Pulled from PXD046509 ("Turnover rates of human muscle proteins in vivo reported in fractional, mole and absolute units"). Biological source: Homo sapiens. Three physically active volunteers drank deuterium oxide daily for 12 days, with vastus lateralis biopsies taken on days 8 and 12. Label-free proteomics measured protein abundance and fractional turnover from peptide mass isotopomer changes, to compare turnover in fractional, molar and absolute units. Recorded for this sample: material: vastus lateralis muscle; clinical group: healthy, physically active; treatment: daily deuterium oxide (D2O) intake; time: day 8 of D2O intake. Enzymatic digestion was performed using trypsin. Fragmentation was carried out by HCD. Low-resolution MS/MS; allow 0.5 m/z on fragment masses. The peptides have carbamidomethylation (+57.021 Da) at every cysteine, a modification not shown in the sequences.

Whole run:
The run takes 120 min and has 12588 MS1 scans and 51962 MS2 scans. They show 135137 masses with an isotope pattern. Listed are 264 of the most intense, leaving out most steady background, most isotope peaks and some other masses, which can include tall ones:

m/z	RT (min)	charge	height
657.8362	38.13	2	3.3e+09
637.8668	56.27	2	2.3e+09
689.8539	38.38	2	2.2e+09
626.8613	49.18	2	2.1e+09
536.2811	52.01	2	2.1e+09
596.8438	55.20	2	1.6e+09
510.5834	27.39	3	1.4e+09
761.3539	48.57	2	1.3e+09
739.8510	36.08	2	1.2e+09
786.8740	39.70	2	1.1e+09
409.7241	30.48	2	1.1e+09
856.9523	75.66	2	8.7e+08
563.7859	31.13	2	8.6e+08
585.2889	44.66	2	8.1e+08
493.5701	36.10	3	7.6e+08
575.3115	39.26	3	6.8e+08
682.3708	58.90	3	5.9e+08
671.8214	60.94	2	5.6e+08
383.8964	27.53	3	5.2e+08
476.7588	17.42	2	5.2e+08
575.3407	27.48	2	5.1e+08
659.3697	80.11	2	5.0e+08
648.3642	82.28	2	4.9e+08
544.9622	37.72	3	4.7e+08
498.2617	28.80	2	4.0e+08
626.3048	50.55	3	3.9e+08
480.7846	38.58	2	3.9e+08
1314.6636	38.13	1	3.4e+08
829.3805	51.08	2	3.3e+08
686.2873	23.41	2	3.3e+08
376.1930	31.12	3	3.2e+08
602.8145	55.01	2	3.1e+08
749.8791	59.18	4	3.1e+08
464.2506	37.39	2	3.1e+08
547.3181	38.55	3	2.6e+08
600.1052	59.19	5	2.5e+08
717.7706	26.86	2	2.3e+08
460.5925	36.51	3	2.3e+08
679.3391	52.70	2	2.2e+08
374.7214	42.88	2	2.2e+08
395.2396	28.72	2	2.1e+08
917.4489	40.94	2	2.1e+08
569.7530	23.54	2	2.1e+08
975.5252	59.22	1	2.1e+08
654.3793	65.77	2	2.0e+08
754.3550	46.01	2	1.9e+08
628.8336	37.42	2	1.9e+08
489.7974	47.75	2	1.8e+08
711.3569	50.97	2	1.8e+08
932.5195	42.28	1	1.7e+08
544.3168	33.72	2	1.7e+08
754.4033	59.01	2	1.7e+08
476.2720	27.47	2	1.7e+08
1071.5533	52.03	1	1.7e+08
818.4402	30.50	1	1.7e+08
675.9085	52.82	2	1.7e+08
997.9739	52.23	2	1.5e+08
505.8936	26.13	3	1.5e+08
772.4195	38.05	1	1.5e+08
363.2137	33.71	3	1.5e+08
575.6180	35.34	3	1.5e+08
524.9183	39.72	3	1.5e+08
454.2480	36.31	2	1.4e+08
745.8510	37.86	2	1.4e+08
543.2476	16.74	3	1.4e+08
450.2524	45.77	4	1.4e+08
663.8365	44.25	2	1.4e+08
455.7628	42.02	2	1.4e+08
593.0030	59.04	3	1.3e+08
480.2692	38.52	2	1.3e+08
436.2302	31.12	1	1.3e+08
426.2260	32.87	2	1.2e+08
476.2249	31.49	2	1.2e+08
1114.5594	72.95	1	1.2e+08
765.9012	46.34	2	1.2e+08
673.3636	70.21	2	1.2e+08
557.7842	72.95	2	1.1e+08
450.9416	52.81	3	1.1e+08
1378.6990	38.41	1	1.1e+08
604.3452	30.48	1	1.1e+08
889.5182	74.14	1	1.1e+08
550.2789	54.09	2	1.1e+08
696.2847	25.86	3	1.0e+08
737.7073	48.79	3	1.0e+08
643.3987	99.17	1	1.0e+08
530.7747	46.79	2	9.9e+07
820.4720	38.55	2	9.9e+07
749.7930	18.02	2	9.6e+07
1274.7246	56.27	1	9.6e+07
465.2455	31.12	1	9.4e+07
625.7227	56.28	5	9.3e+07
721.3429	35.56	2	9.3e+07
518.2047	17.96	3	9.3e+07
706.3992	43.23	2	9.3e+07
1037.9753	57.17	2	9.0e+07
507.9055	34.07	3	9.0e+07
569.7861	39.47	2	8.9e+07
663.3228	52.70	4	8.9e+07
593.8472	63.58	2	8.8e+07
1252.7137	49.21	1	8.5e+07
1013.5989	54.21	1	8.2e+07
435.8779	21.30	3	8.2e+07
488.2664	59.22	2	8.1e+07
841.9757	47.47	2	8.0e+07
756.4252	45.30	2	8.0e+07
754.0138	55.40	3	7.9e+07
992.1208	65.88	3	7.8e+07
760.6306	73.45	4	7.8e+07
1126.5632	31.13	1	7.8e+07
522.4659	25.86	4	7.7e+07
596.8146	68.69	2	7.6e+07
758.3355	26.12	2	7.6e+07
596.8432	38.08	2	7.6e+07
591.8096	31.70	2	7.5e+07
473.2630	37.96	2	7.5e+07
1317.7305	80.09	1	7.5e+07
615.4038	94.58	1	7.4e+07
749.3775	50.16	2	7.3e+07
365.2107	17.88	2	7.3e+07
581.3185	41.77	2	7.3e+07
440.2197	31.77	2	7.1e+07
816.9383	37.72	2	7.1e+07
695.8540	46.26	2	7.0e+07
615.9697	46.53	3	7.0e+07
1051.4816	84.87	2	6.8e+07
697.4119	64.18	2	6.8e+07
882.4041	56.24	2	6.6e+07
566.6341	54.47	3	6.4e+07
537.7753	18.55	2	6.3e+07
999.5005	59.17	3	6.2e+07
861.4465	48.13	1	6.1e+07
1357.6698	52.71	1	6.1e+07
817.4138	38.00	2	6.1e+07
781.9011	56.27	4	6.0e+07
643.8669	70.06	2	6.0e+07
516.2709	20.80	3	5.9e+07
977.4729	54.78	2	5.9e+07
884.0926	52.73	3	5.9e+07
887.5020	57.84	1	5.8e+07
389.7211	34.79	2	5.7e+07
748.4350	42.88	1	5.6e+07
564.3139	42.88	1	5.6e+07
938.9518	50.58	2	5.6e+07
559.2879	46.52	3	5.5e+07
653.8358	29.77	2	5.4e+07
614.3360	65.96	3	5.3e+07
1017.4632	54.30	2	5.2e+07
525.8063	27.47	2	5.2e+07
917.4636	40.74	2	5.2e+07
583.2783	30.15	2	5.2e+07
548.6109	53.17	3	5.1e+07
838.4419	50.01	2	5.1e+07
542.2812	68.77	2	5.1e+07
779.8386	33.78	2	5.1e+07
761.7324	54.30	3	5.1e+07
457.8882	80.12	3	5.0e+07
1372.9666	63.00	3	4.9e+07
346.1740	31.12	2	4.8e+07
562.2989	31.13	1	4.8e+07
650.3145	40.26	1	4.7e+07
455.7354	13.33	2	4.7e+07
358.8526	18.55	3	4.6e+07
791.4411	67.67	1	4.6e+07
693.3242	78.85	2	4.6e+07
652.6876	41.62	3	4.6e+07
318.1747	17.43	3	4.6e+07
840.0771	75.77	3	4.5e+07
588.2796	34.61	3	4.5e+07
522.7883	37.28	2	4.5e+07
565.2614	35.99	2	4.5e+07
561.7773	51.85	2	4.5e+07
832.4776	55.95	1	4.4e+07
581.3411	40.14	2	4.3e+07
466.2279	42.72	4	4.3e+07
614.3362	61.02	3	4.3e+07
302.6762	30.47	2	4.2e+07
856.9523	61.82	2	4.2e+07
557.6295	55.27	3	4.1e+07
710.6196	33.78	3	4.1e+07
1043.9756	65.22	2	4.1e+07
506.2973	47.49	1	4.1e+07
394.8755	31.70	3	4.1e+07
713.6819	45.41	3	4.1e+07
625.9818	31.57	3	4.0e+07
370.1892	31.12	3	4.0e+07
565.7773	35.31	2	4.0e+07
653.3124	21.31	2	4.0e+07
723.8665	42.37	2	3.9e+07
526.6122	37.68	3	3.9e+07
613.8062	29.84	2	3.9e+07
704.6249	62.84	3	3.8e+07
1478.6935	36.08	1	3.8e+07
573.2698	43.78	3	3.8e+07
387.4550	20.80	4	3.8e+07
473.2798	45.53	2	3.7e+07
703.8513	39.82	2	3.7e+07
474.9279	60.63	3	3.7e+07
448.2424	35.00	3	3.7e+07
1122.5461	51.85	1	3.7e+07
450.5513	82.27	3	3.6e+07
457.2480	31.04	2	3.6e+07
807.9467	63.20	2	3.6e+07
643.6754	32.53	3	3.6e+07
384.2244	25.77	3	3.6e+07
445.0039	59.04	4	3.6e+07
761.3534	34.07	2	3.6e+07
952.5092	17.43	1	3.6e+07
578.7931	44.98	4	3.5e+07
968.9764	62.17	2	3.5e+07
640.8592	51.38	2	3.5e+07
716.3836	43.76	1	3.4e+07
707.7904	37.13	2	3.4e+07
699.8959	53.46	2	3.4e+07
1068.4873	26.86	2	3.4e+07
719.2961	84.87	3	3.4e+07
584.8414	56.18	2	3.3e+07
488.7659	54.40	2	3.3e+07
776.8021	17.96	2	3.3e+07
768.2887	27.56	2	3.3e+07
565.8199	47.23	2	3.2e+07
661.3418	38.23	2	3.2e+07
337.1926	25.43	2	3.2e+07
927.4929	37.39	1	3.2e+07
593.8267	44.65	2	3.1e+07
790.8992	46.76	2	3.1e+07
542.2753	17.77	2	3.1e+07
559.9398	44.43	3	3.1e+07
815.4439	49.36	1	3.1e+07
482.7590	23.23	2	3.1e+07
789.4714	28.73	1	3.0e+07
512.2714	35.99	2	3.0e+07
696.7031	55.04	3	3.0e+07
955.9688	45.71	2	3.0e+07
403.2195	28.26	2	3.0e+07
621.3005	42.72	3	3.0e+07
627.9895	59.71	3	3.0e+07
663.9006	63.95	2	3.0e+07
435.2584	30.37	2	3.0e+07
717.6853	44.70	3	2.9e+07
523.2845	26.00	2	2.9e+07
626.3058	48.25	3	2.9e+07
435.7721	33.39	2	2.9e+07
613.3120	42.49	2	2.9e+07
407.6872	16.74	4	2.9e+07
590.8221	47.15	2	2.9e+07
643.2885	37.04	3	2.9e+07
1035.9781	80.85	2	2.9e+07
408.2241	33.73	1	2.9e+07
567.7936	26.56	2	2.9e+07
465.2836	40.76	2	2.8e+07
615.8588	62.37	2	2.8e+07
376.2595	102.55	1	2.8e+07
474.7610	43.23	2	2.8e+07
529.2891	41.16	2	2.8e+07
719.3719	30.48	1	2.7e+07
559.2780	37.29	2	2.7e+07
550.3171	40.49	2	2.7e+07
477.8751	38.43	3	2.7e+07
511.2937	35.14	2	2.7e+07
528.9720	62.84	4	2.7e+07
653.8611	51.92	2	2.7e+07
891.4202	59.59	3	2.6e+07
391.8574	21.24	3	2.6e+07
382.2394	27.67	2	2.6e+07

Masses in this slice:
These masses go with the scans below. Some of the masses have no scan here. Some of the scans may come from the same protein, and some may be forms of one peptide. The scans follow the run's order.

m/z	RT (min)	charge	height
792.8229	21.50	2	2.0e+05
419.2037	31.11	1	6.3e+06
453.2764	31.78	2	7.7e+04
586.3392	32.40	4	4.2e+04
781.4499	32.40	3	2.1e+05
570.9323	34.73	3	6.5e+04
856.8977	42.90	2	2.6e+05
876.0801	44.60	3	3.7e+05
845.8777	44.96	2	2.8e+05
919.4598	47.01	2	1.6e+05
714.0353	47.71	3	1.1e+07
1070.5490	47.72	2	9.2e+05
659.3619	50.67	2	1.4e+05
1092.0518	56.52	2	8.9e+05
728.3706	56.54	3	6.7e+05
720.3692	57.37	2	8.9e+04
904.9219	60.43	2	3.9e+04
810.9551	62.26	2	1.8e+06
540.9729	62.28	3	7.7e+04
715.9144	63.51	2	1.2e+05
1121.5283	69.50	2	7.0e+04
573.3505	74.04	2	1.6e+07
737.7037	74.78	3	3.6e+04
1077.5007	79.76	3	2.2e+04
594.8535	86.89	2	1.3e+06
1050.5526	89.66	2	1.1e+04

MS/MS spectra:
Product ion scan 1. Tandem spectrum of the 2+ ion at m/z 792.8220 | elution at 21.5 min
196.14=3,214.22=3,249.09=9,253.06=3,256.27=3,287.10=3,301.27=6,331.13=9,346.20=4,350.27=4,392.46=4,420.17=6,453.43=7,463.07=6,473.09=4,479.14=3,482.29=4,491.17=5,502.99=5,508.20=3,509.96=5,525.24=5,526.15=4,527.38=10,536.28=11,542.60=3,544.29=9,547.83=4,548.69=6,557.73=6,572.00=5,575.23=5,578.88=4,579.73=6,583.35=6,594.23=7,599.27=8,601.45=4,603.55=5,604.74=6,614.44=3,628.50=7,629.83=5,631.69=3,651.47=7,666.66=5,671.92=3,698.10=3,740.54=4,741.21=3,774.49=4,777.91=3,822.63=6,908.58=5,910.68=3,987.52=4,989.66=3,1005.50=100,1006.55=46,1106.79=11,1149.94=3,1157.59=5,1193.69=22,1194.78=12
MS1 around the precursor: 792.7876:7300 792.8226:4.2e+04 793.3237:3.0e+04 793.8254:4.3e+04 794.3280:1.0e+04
First choice: SSGCSTPSGIDCGSGR
Match confidence: strong
Next best: -
Labelled peaks: y10 (1005.50) | y10 iso1 (1006.55) | y12 (1193.69) | y12 iso1 (1194.78) | y11 (1106.79) | y5 (536.28) | y6 (651.47) | y3-H2O (301.27) | y9 (908.58) | y10-H2O (987.52) | b5 (479.14)

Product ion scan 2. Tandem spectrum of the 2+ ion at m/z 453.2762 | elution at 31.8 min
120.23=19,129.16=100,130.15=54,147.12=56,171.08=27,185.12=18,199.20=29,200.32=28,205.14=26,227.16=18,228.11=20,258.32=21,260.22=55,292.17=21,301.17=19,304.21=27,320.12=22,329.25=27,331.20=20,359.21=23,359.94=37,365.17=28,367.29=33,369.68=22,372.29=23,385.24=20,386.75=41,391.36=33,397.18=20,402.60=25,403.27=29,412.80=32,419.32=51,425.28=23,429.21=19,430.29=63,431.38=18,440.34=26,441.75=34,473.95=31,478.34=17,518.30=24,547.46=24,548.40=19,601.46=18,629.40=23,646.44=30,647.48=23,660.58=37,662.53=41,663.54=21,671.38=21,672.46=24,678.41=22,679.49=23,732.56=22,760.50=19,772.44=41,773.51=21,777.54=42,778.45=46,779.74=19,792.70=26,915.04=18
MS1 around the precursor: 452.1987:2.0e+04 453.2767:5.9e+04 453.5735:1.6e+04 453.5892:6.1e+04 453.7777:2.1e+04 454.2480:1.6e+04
First choice: KVMRMLK
Match confidence: very strong
Next best: -
Labelled peaks: y1-H2O (129.16) | y1 (147.12) | y2 (260.22) | y6 (777.54) | y3 (391.36) | b5 (646.44) | y4 (547.46) | b3 (359.21) | b5-NH3 (629.40) | y5 (678.41) | a3 (331.20) | b2 (228.11) | y6-NH3 (760.50)

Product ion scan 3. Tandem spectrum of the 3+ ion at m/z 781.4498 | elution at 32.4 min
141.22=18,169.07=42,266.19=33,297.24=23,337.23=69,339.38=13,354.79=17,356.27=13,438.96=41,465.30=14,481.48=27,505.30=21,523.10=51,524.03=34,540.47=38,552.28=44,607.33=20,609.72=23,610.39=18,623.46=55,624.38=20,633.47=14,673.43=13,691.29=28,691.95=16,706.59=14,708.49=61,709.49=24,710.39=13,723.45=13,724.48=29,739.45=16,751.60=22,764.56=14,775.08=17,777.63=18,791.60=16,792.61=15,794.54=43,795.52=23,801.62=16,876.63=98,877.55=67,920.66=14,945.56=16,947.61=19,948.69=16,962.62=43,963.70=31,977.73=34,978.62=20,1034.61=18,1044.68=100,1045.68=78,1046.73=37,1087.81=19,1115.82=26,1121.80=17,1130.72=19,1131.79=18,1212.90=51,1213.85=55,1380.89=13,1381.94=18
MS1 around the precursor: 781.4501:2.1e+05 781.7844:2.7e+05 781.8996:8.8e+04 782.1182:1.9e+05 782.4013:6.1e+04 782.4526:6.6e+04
First choice: no peptide assigned

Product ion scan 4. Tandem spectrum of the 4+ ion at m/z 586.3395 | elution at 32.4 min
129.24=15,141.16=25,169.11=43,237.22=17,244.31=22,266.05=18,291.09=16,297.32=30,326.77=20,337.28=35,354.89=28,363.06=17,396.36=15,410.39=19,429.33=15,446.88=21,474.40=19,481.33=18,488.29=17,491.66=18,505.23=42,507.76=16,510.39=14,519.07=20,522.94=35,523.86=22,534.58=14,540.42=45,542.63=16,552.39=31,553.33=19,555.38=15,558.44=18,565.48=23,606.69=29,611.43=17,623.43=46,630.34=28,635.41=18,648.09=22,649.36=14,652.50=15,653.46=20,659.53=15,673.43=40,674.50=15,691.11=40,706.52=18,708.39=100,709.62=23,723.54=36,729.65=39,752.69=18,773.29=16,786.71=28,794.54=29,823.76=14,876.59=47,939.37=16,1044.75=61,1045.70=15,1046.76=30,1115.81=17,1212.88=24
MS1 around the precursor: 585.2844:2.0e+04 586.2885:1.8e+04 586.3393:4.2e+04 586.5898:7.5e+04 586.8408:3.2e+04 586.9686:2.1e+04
First choice: unidentified

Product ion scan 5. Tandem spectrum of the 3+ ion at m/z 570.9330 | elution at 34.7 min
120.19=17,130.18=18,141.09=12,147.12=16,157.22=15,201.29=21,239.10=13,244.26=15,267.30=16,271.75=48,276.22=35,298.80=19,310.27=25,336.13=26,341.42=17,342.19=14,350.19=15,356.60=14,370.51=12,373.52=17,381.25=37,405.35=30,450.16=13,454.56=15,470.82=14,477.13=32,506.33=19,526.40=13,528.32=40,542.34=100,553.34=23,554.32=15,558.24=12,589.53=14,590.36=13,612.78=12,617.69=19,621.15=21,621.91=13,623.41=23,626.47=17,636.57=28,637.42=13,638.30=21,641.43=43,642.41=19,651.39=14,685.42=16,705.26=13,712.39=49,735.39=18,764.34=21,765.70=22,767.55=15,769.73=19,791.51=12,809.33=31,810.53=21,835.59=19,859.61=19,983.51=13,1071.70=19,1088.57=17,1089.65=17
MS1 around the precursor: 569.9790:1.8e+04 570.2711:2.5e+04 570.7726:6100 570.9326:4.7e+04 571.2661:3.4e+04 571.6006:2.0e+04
First choice: [Carbamyl]-HEALENDFAVHETR
Match confidence: moderate
Next best: -
Labelled peaks: y4 (542.34) | y6 (712.39) | y4 2+ (271.75) | y5 (641.43) | b3 (381.25) | y2 (276.22) | y3 (405.35) | b2 (310.27) | b5 (623.41) | y5 iso1 (642.41) | y7 (859.61) | y9 (1088.57) | F immonium (120.19) | y1-H2O (157.22)

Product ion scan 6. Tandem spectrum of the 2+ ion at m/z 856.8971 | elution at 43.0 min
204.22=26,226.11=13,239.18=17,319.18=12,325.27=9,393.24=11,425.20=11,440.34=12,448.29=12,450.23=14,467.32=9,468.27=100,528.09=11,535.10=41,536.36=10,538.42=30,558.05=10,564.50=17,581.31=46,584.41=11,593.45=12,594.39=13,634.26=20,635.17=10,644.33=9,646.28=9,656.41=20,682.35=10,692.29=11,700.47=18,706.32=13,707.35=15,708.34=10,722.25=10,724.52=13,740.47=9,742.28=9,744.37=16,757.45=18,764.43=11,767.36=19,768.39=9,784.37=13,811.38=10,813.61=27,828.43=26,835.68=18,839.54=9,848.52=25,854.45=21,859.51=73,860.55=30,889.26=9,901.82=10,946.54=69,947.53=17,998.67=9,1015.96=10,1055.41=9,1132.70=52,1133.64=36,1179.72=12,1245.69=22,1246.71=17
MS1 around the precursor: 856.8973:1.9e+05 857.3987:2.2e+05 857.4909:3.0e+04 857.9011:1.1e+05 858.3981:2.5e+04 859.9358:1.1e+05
First choice: [Carbamyl]-GETHLWSPQVSEDGK
Match confidence: moderate
Next best: -
Labelled peaks: b4 (468.27) | y8 (859.51) | y9 (946.54) | y10 (1132.70) | b5 (581.31) | y10 iso1 (1133.64) | y8 iso1 (860.55) | y2 (204.22) | y11 (1245.69) | b7 (854.45) | y6 (634.26) | b6 (767.36) | y11 iso1 (1246.71) | y9 iso1 (947.53) | y7-H2O (744.37) | b4-H2O (450.23) | y3 (319.18) | a4 (440.34) | y4 (448.29) | y6 iso1 (635.17) | b6 iso1 (768.39)

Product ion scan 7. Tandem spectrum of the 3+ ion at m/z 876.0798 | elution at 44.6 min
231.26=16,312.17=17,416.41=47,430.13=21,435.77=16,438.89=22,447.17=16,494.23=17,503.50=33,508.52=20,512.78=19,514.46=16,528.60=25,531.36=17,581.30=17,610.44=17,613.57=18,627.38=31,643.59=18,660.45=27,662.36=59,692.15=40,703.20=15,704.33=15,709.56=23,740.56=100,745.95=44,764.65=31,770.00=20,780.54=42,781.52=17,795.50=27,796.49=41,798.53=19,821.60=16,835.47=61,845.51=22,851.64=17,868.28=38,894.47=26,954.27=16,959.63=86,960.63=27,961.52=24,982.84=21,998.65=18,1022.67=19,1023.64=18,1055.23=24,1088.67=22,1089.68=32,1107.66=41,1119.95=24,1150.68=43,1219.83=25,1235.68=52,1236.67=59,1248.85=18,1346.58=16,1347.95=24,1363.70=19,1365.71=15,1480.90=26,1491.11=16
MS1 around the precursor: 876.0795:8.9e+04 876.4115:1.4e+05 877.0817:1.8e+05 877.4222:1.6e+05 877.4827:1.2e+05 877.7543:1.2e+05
First choice: [Carbamyl]-GTQLHEANQQLQFENNAEDLQR
Match confidence: weak
Next best: -
Labelled peaks: y8 (959.63) | y10 (1235.68) | y3 (416.41) | b10 (1150.68) | b7 (780.54) | y8 iso1 (960.63) | y5 (660.45) | b8 (894.47) | b6 (709.56) | y7 (845.51) | y9 (1088.67) | b13 2+ (770.00) | y11 (1363.70) | b9 (1022.67) | b3-H2O (312.17) | b7 iso1 (781.52) | y4 (531.36) | y4-NH3 (514.46)

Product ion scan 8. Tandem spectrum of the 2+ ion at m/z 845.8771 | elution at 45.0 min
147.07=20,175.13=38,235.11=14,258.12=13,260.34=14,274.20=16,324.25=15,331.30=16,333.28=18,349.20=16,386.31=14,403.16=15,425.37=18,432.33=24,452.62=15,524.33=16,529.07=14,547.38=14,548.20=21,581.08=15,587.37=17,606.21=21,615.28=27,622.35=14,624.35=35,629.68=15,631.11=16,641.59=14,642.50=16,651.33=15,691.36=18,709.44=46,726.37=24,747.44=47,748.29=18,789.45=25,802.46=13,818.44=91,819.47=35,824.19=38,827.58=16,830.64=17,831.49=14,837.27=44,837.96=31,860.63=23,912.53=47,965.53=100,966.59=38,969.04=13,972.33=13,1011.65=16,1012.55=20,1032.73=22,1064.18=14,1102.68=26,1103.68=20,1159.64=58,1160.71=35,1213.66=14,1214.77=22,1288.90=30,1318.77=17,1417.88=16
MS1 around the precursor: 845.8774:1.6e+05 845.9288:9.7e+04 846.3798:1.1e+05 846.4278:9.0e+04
First choice: [Carbamyl]-MVEEGHFAAEDVASR
Match confidence: weak
Next best: -
Labelled peaks: y9 (965.53) | y8 (818.44) | y11 (1159.64) | y7 (747.44) | y13 2+ (709.44) | precursor-H2O 2+ (837.27) | b1 or y1 (175.13) | y9 iso1 (966.59) | y11 iso1 (1160.71) | y8 iso1 (819.47) | y12 (1288.90) | y10 (1102.68) | y4 (432.33) | b6 (726.37) | a1 (147.07) | y10 iso1 (1103.68) | y3 (333.28) | y7 iso1 (748.29) | b2 (274.20) | b3 (403.16) | y5 (547.38)

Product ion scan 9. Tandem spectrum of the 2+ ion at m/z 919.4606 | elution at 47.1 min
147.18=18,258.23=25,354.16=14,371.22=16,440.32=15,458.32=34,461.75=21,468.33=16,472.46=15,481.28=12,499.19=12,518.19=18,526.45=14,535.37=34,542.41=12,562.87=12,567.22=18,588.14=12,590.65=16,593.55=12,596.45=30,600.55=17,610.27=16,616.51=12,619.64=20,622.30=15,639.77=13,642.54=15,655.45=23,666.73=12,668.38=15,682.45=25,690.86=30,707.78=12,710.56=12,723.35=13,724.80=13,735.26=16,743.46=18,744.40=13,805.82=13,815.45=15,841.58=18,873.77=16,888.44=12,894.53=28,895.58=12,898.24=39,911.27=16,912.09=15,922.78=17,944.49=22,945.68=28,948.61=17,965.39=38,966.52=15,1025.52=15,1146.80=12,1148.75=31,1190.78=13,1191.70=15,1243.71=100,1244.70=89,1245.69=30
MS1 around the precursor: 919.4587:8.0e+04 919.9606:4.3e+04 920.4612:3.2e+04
First choice: [Carbamyl]-LTLSHPSDAPQIQEMK
Match confidence: strong
Next best: -
Labelled peaks: y11 (1243.71) | y11 iso1 (1244.70) | b9 (965.39) | b4 (458.32) | y4 (535.37) | y12 2+ (690.86) | b8 (894.53) | b2 (258.23) | y8 (944.49) | y15 2+ (841.58) | y1 (147.18) | b3 (371.22) | b9 iso1 (966.52) | b4-H2O (440.32) | b11 (1190.78) | b8 iso1 (895.58)

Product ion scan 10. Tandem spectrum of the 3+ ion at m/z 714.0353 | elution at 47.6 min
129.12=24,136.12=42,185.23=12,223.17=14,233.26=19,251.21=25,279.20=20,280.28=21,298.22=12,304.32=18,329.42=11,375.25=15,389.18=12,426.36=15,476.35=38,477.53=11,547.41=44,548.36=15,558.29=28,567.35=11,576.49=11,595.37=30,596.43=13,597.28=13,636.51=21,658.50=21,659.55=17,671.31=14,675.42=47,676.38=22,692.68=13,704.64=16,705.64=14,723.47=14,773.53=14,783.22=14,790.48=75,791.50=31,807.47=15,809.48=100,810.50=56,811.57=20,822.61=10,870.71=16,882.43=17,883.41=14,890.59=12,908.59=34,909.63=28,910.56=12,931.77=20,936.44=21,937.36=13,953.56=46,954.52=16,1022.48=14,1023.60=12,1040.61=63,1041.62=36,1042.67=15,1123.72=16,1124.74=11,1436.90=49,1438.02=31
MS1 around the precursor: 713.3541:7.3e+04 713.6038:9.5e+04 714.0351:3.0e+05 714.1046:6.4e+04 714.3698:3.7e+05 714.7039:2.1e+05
First choice: YDPSLKPLSVSYDQATSLR
Match confidence: very strong
Next best: -
Labelled peaks: y7 (790.48) | y9 (1040.61) | y13 (1436.90) | y6 (675.42) | y8 (953.56) | y5 (547.41) | Y immonium (136.12) | y4 (476.35) | y9 iso1 (1041.62) | y7 iso1 (791.50) | y13 iso1 (1438.02) | b5-H2O (558.29) | a2 (251.21) | y6 iso1 (676.38) | y6-NH3 (658.50) | b2 (279.20) | y17 2+ (931.77) | y8 iso1 (954.52) | y3 (375.25) | y14 2+ (783.22) | a7 or y7-NH3 (773.53) | y4 iso1 (477.53) | b5 (576.49)

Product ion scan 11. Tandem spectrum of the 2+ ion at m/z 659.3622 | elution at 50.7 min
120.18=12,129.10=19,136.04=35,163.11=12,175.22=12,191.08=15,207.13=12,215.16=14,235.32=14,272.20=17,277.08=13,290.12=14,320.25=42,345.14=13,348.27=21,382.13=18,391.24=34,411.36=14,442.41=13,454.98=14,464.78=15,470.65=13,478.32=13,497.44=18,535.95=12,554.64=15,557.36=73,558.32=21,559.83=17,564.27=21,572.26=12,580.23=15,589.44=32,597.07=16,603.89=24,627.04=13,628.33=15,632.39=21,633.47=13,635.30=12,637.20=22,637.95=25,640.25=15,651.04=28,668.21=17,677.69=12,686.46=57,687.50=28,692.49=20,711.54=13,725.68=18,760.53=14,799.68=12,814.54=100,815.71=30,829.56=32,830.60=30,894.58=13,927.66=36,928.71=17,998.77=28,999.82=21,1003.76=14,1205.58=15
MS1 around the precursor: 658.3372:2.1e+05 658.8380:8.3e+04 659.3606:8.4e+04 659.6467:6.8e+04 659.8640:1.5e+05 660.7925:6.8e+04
First choice: [Carbamyl]-FEALKEPLATR
Match confidence: strong
Next best: -
Labelled peaks: y7 (814.54) | y5 (557.36) | y6 (686.46) | b2 (320.25) | y8 (927.66) | b3 (391.24) | y7 iso1 (815.71) | y6 iso1 (687.50) | y9 (998.77) | y9 iso1 (999.82) | y5 iso1 (558.32) | b5 (632.39) | y8 iso1 (928.71) | b1 (191.08) | F immonium (120.18) | y1 (175.22) | a1 (163.11)

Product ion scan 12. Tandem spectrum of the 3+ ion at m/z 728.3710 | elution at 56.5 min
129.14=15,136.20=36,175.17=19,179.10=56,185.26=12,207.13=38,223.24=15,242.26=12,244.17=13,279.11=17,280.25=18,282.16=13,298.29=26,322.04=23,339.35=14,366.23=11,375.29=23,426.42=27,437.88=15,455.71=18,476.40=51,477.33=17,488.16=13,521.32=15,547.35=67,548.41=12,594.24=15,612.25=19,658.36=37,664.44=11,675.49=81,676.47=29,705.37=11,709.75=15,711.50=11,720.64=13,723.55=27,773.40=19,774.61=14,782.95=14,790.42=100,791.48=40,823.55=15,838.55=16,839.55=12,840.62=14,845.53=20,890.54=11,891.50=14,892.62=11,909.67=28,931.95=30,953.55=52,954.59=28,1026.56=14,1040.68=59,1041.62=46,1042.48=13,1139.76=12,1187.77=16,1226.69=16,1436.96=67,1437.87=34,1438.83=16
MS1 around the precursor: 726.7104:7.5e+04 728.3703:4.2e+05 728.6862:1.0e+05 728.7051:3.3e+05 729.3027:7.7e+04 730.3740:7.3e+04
Against scan 10, the neutral mass is about 43.01 Da heavier. The peaks in common include that scan's y5, y6, y7, y8, y9, y13, y14 2+ and y17 2+. Shifted by that mass: that scan's b2 to 322.04.
First choice: [Carbamyl]-YDPSLKPLSVSYDQATSLR
Match confidence: strong
Next best: -
Labelled peaks: y7 (790.42) | y6 (675.49) | y13 (1436.96) | y5 (547.35) | y9 (1040.68) | a1 (179.10) | y8 (953.55) | y4 (476.40) | y9 iso1 (1041.62) | y7 iso1 (791.48) | b1 (207.13) | y6-NH3 (658.36) | Y immonium (136.20) | y13 iso1 (1437.87) | y17 2+ (931.95) | y6 iso1 (676.47) | y8 iso1 (954.59) | y3 (375.29) | b2 (322.04) | b15-H2O 2+ (845.53) | y1 (175.17) | y7-NH3 (773.40) | y4 iso1 (477.33) | y11 (1226.69) | y14 2+ (782.95) | b9-H2O (1026.56) | b4-H2O (488.16) | y5 iso1 (548.41) | y10 (1139.76)

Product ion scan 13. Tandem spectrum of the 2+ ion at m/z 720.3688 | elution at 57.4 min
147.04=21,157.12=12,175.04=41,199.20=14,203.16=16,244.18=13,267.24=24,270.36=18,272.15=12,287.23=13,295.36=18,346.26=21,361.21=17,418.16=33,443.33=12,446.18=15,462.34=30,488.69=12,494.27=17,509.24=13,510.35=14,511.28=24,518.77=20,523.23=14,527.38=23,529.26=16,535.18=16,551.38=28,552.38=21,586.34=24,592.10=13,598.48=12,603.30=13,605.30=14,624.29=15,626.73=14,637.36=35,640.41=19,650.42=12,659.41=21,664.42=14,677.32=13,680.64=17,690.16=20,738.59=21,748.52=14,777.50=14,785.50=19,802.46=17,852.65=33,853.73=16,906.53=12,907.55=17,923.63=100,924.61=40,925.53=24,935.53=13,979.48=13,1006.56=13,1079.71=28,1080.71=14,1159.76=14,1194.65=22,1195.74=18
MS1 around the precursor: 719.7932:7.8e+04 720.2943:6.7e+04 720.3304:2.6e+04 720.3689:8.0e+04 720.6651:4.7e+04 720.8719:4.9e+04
First choice: [Carbamyl]-MADGVANVEHILK
Match confidence: strong
Next best: -
Labelled peaks: y8 (923.63) | b1 (175.04) | y8 iso1 (924.61) | b4 (418.16) | y7 (852.65) | y8 2+ (462.34) | y10 (1079.71) | y11 (1194.65) | y6 (738.59) | y1 or a1 (147.04) | y11 iso1 (1195.74) | b3 (361.21) | y7 iso1 (853.73) | y4 (510.35) | y10 iso1 (1080.71) | y8-NH3 (906.53)

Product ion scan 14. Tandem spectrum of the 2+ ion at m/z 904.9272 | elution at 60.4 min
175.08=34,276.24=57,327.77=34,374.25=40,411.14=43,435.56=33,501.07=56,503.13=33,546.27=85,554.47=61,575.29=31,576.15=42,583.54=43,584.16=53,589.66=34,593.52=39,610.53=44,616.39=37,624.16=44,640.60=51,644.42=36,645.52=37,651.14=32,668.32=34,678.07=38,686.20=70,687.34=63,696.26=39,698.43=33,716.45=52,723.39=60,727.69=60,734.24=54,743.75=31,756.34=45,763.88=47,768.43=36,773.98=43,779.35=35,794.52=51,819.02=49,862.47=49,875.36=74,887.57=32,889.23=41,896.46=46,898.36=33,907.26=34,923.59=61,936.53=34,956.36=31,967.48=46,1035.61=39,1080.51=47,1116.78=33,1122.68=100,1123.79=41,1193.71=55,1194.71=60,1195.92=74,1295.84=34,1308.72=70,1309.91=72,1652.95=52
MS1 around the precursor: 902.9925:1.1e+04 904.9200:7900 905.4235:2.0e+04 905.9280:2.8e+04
First choice: [Carbamyl]-QDTLDASLQSFQQER
Match confidence: strong
Next best: -
Labelled peaks: y9 (1122.68) | y11 iso1 (1309.91) | y11 (1308.72) | y10 (1193.71) | y6 (794.52) | y9 iso1 (1123.79) | y8 (1035.61) | b5 (616.39) | y1 (175.08) | b8 (887.57)

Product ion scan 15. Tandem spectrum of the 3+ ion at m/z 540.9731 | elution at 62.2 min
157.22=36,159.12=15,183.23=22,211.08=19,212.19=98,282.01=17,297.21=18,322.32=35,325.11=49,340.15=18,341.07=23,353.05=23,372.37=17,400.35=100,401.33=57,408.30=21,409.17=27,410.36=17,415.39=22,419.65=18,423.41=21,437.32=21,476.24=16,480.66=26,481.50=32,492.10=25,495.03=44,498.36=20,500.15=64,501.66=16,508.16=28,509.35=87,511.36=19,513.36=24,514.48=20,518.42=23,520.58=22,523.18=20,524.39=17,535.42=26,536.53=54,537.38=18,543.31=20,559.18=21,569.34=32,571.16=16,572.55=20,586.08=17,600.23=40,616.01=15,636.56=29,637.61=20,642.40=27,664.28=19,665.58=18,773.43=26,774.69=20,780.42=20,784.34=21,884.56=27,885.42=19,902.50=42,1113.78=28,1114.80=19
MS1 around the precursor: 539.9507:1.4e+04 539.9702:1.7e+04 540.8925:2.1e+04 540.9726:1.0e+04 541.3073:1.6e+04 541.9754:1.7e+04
First choice: LAPNIPLEMELPGVK
Match confidence: very strong
Next best: -
Labelled peaks: y4 (400.35) | b5 (509.35) | y8 (902.50) | a2 (157.22) | b9-H2O 2+ (481.50) | y9 2+ (508.16) | y6 (642.40) | y7 (773.43) | y5 (513.36)

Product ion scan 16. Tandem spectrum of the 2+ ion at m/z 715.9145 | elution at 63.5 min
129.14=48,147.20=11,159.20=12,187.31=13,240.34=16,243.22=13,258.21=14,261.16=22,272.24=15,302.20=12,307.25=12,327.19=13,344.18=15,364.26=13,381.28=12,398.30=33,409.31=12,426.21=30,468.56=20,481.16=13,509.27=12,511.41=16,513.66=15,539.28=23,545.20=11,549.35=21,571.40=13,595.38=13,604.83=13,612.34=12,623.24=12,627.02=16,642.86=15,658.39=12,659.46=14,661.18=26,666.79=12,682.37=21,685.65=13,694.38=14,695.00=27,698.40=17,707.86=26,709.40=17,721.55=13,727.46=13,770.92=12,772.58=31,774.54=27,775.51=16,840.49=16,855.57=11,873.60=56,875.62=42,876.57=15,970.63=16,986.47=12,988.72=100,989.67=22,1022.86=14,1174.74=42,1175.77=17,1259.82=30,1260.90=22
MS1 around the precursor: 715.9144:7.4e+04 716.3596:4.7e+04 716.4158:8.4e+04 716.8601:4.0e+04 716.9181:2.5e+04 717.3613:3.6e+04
First choice: [Carbamyl]-KGDVLTLLSSINK
Match confidence: moderate
Next best: -
Labelled peaks: y9 (988.72) | y1-H2O (129.14) | y8 (875.62) | b4-NH3 (426.21) | y12 (1259.82) | y7 (774.54) | b5-NH3 (539.28) | y9 iso1 (989.67) | y2 (261.16) | y12 iso1 (1260.90) | b9 (970.63) | y7 iso1 (775.51) | b3 (344.18) | y8 iso1 (876.57) | b3-NH3 (327.19) | y2-H2O (243.22) | a8 (855.57) | y1 (147.20)

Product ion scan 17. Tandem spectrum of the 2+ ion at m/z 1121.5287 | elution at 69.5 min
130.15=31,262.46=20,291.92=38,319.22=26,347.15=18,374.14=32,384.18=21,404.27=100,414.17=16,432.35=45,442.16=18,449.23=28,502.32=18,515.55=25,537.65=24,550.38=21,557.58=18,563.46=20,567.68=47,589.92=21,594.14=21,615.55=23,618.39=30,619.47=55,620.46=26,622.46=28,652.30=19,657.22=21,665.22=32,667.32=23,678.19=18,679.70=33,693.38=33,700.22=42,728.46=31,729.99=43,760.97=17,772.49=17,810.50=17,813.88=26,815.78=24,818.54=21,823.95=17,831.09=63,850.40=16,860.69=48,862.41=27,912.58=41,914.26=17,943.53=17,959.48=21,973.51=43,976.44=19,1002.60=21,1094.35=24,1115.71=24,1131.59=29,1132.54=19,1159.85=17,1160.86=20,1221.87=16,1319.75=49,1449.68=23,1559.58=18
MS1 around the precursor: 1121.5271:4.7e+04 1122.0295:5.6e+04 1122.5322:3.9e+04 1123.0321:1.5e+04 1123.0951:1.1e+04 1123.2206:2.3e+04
First choice: FQQYVQECADILEWIGDK
Match confidence: very strong
Next best: -
Labelled peaks: b3 (404.27) | y11 (1319.75) | y7 (860.69) | y4 (432.35) | y8 (973.51) | y1-NH3 (130.15) | y5 (618.39) | y3 (319.22) | b4-NH3 (550.38)

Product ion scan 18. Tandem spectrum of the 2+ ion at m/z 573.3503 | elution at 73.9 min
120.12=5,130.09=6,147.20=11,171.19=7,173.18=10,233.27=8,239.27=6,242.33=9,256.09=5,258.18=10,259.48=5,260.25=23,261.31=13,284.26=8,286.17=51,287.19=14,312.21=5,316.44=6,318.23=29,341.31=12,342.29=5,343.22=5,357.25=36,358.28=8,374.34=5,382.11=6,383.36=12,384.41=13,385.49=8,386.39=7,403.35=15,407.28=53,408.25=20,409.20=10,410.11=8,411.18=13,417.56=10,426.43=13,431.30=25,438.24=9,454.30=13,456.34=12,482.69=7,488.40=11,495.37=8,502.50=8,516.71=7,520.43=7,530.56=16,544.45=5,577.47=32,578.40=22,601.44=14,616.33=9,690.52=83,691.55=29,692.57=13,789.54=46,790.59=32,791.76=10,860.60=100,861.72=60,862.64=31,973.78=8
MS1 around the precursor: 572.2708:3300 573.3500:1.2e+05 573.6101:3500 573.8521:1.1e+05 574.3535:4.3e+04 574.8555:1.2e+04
First choice: DGIAVIGIFLK
Match confidence: weak
Next best: DGLAVLGIFLK (weak)
These differ only by I and L, which have the same mass.
Labelled peaks for the leading candidate: y8 (860.60) | y6 (690.52) | y8 iso1 (861.72) | y3 (407.28) | b3 (286.17) | y7 (789.54) | b4 (357.25) | y5 (577.47) | y6 iso1 (691.55) | y2 (260.25) | y3 iso1 (408.25) | b5 (456.34) | y1 (147.20) | b2 (173.18) | a3 (258.18) | b5-H2O (438.24) | b4 iso1 (358.28) | y9 (973.78) | y4 (520.43) | y1-NH3 (130.09) | F immonium (120.12)

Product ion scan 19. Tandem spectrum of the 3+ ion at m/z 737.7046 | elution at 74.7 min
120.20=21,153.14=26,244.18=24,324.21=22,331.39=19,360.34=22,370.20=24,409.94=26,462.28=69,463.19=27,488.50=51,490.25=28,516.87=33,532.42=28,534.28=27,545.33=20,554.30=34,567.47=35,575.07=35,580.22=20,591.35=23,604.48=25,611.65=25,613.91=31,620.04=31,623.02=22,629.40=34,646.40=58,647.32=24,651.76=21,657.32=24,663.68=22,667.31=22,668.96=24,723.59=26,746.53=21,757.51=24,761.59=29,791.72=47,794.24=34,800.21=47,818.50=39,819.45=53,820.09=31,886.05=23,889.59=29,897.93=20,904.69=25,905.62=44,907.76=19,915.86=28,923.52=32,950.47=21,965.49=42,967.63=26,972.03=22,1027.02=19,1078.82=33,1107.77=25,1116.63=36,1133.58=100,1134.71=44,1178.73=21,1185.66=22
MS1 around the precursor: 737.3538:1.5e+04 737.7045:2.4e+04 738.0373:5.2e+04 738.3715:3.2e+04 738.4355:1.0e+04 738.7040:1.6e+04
First choice: no confident match

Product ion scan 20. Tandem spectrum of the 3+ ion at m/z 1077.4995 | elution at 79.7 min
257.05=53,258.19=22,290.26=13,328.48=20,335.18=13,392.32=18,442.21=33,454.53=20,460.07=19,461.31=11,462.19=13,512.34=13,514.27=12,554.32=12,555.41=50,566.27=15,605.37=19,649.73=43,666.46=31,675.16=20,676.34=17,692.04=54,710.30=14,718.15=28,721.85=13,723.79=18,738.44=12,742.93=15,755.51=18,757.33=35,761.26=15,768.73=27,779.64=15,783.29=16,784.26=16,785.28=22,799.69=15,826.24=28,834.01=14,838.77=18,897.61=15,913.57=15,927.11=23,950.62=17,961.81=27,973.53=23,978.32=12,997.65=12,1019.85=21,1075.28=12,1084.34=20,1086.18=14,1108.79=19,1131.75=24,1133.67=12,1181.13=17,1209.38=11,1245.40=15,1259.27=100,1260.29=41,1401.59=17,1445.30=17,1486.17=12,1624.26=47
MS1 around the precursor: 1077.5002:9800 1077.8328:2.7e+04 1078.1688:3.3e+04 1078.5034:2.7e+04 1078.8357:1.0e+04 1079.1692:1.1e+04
First choice: [Carbamyl]-AAAANLCPGDVILAIDGFGTESMTHADAQDR
Match confidence: weak
Next best: -
Labelled peaks: b3 (257.05) | b6 (555.41) | b5 (442.21) | y18 2+ (961.81) | y6 (675.16) | y13-NH3 (1401.59) | y10 2+ (566.27) | y8 (913.57) | y2 (290.26) | b15-H2O 2+ (738.44)

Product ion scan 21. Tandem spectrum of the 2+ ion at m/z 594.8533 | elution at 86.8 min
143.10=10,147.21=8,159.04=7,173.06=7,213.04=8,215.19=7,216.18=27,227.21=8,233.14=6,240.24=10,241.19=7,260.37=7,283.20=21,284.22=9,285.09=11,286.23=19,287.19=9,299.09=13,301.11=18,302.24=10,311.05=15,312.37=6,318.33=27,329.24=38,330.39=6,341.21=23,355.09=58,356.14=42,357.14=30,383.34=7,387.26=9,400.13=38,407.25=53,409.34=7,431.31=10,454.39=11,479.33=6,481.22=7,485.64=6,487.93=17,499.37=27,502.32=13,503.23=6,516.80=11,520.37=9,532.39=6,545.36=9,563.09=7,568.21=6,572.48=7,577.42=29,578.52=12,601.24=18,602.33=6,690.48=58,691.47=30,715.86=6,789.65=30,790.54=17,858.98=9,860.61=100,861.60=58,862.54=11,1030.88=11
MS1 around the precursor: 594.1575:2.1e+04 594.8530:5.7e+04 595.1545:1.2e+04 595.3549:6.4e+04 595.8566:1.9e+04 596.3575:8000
First choice: [Carbamyl]-DGIAVIGIFLK
Match confidence: moderate
Next best: [Carbamyl]-DGLAVLGIFLK (very weak)
These differ only by I and L, which have the same mass.
Labelled peaks for the leading candidate: y8 (860.61) | y6 (690.48) | y8 iso1 (861.60) | y3 (407.25) | b4 (400.13) | b3 (329.24) | y6 iso1 (691.47) | y7 (789.65) | y5 (577.42) | b5 (499.37) | b2 (216.18) | a3 (301.11) | y7 iso1 (790.54) | b3-H2O (311.05) | y4-H2O (502.32) | y5 iso1 (578.52) | y10 (1030.88) | y4 (520.37) | y1 (147.21) | b5-H2O (481.22) | b1 (159.04) | y2 (260.37)

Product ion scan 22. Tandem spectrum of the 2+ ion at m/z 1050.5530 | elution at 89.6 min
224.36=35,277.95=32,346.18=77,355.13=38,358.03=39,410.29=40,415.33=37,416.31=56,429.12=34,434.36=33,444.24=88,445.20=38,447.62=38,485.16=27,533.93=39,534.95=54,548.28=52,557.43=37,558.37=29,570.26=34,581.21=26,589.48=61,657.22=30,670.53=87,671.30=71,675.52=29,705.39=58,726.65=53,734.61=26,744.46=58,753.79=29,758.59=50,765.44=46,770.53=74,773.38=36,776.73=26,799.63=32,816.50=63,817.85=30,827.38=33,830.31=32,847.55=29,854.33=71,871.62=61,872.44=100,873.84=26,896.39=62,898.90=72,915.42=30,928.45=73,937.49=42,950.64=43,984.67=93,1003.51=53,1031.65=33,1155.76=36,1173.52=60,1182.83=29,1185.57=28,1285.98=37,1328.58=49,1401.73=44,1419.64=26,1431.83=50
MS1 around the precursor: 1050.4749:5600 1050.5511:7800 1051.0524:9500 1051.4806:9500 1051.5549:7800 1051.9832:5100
First choice: [Carbamyl]-VADDLLFEGLLTPEGAQIR
Match confidence: strong
Next best: -
Labelled peaks: y9 (984.67) | b4 (444.24) | b6 (670.53) | y7 (770.53) | b8-H2O (928.45) | y8 (871.62) | y3 (416.31) | b9 (1003.51) | b5 (557.43)

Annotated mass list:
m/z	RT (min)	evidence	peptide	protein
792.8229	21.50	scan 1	SSGCSTPSGIDCGSGR	PDLIM3
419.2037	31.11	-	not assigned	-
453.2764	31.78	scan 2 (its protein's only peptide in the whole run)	KVMRMLK	GPR183 (rests on one peptide)
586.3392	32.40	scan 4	not assigned	-
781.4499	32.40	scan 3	not assigned	-
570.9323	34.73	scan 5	[Carbamyl]-HEALENDFAVHETR (uncertain)	SPTA1, if the peptide is right
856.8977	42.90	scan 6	[Carbamyl]-GETHLWSPQVSEDGK (uncertain)	PDLIM3, if the peptide is right
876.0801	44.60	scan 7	[Carbamyl]-GTQLHEANQQLQFENNAEDLQR (only a guess)	SPTA1, if the peptide is right
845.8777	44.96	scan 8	[Carbamyl]-MVEEGHFAAEDVASR (uncertain)	SPTA1, if the peptide is right
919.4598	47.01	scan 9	[Carbamyl]-LTLSHPSDAPQIQEMK	SPTA1
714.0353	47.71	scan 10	YDPSLKPLSVSYDQATSLR	CA2
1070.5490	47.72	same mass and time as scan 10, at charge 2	YDPSLKPLSVSYDQATSLR	CA2
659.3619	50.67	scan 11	[Carbamyl]-FEALKEPLATR	SPTA1
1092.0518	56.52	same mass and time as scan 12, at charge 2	[Carbamyl]-YDPSLKPLSVSYDQATSLR	CA2
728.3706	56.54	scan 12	[Carbamyl]-YDPSLKPLSVSYDQATSLR	CA2
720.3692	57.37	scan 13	[Carbamyl]-MADGVANVEHILK	NT5C3A
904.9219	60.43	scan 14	[Carbamyl]-QDTLDASLQSFQQER	SPTA1
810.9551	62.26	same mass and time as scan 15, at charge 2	LAPNIPLEMELPGVK	PDLIM3
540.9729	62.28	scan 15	LAPNIPLEMELPGVK	PDLIM3
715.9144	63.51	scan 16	[Carbamyl]-KGDVLTLLSSINK (uncertain)	SPTA1, if the peptide is right
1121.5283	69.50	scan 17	FQQYVQECADILEWIGDK	SPTA1
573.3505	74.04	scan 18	DGIAVIGIFLK (I or L uncertain)	CA2 (or a close relative)
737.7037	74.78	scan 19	not assigned	-
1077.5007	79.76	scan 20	[Carbamyl]-AAAANLCPGDVILAIDGFGTESMTHADAQDR (only a guess)	PDLIM3, if the peptide is right
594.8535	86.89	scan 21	[Carbamyl]-DGIAVIGIFLK (I or L uncertain)	CA2 (or a close relative)
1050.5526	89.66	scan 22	[Carbamyl]-VADDLLFEGLLTPEGAQIR	SPTA1

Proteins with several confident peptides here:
- Scans 1 and 15: 2 peptides of PDZ and LIM domain protein 3 (PDLIM3, Q53GG5). These scans cover residues 132-147 and 170-184 of its 364 residues. Scans 6 and 20 may belong here too.
- Scans 9, 11, 14, 17 and 22: 5 peptides of Spectrin alpha chain, erythrocytic 1 (SPTA1, P02549). These scans cover residues 160-177, 330-345, 775-785, 1140-1158 and 1970-1984 of its 2419 residues. Scans 5, 7, 8 and 16 may belong here too.
- Scans 10, 12, 18 and 21: 2 peptides of Carbonic anhydrase 2 (CA2, P00918). These scans cover residues 40-58 and 138-148 of its 260 residues. 1 of the peptides could also come from a close relative.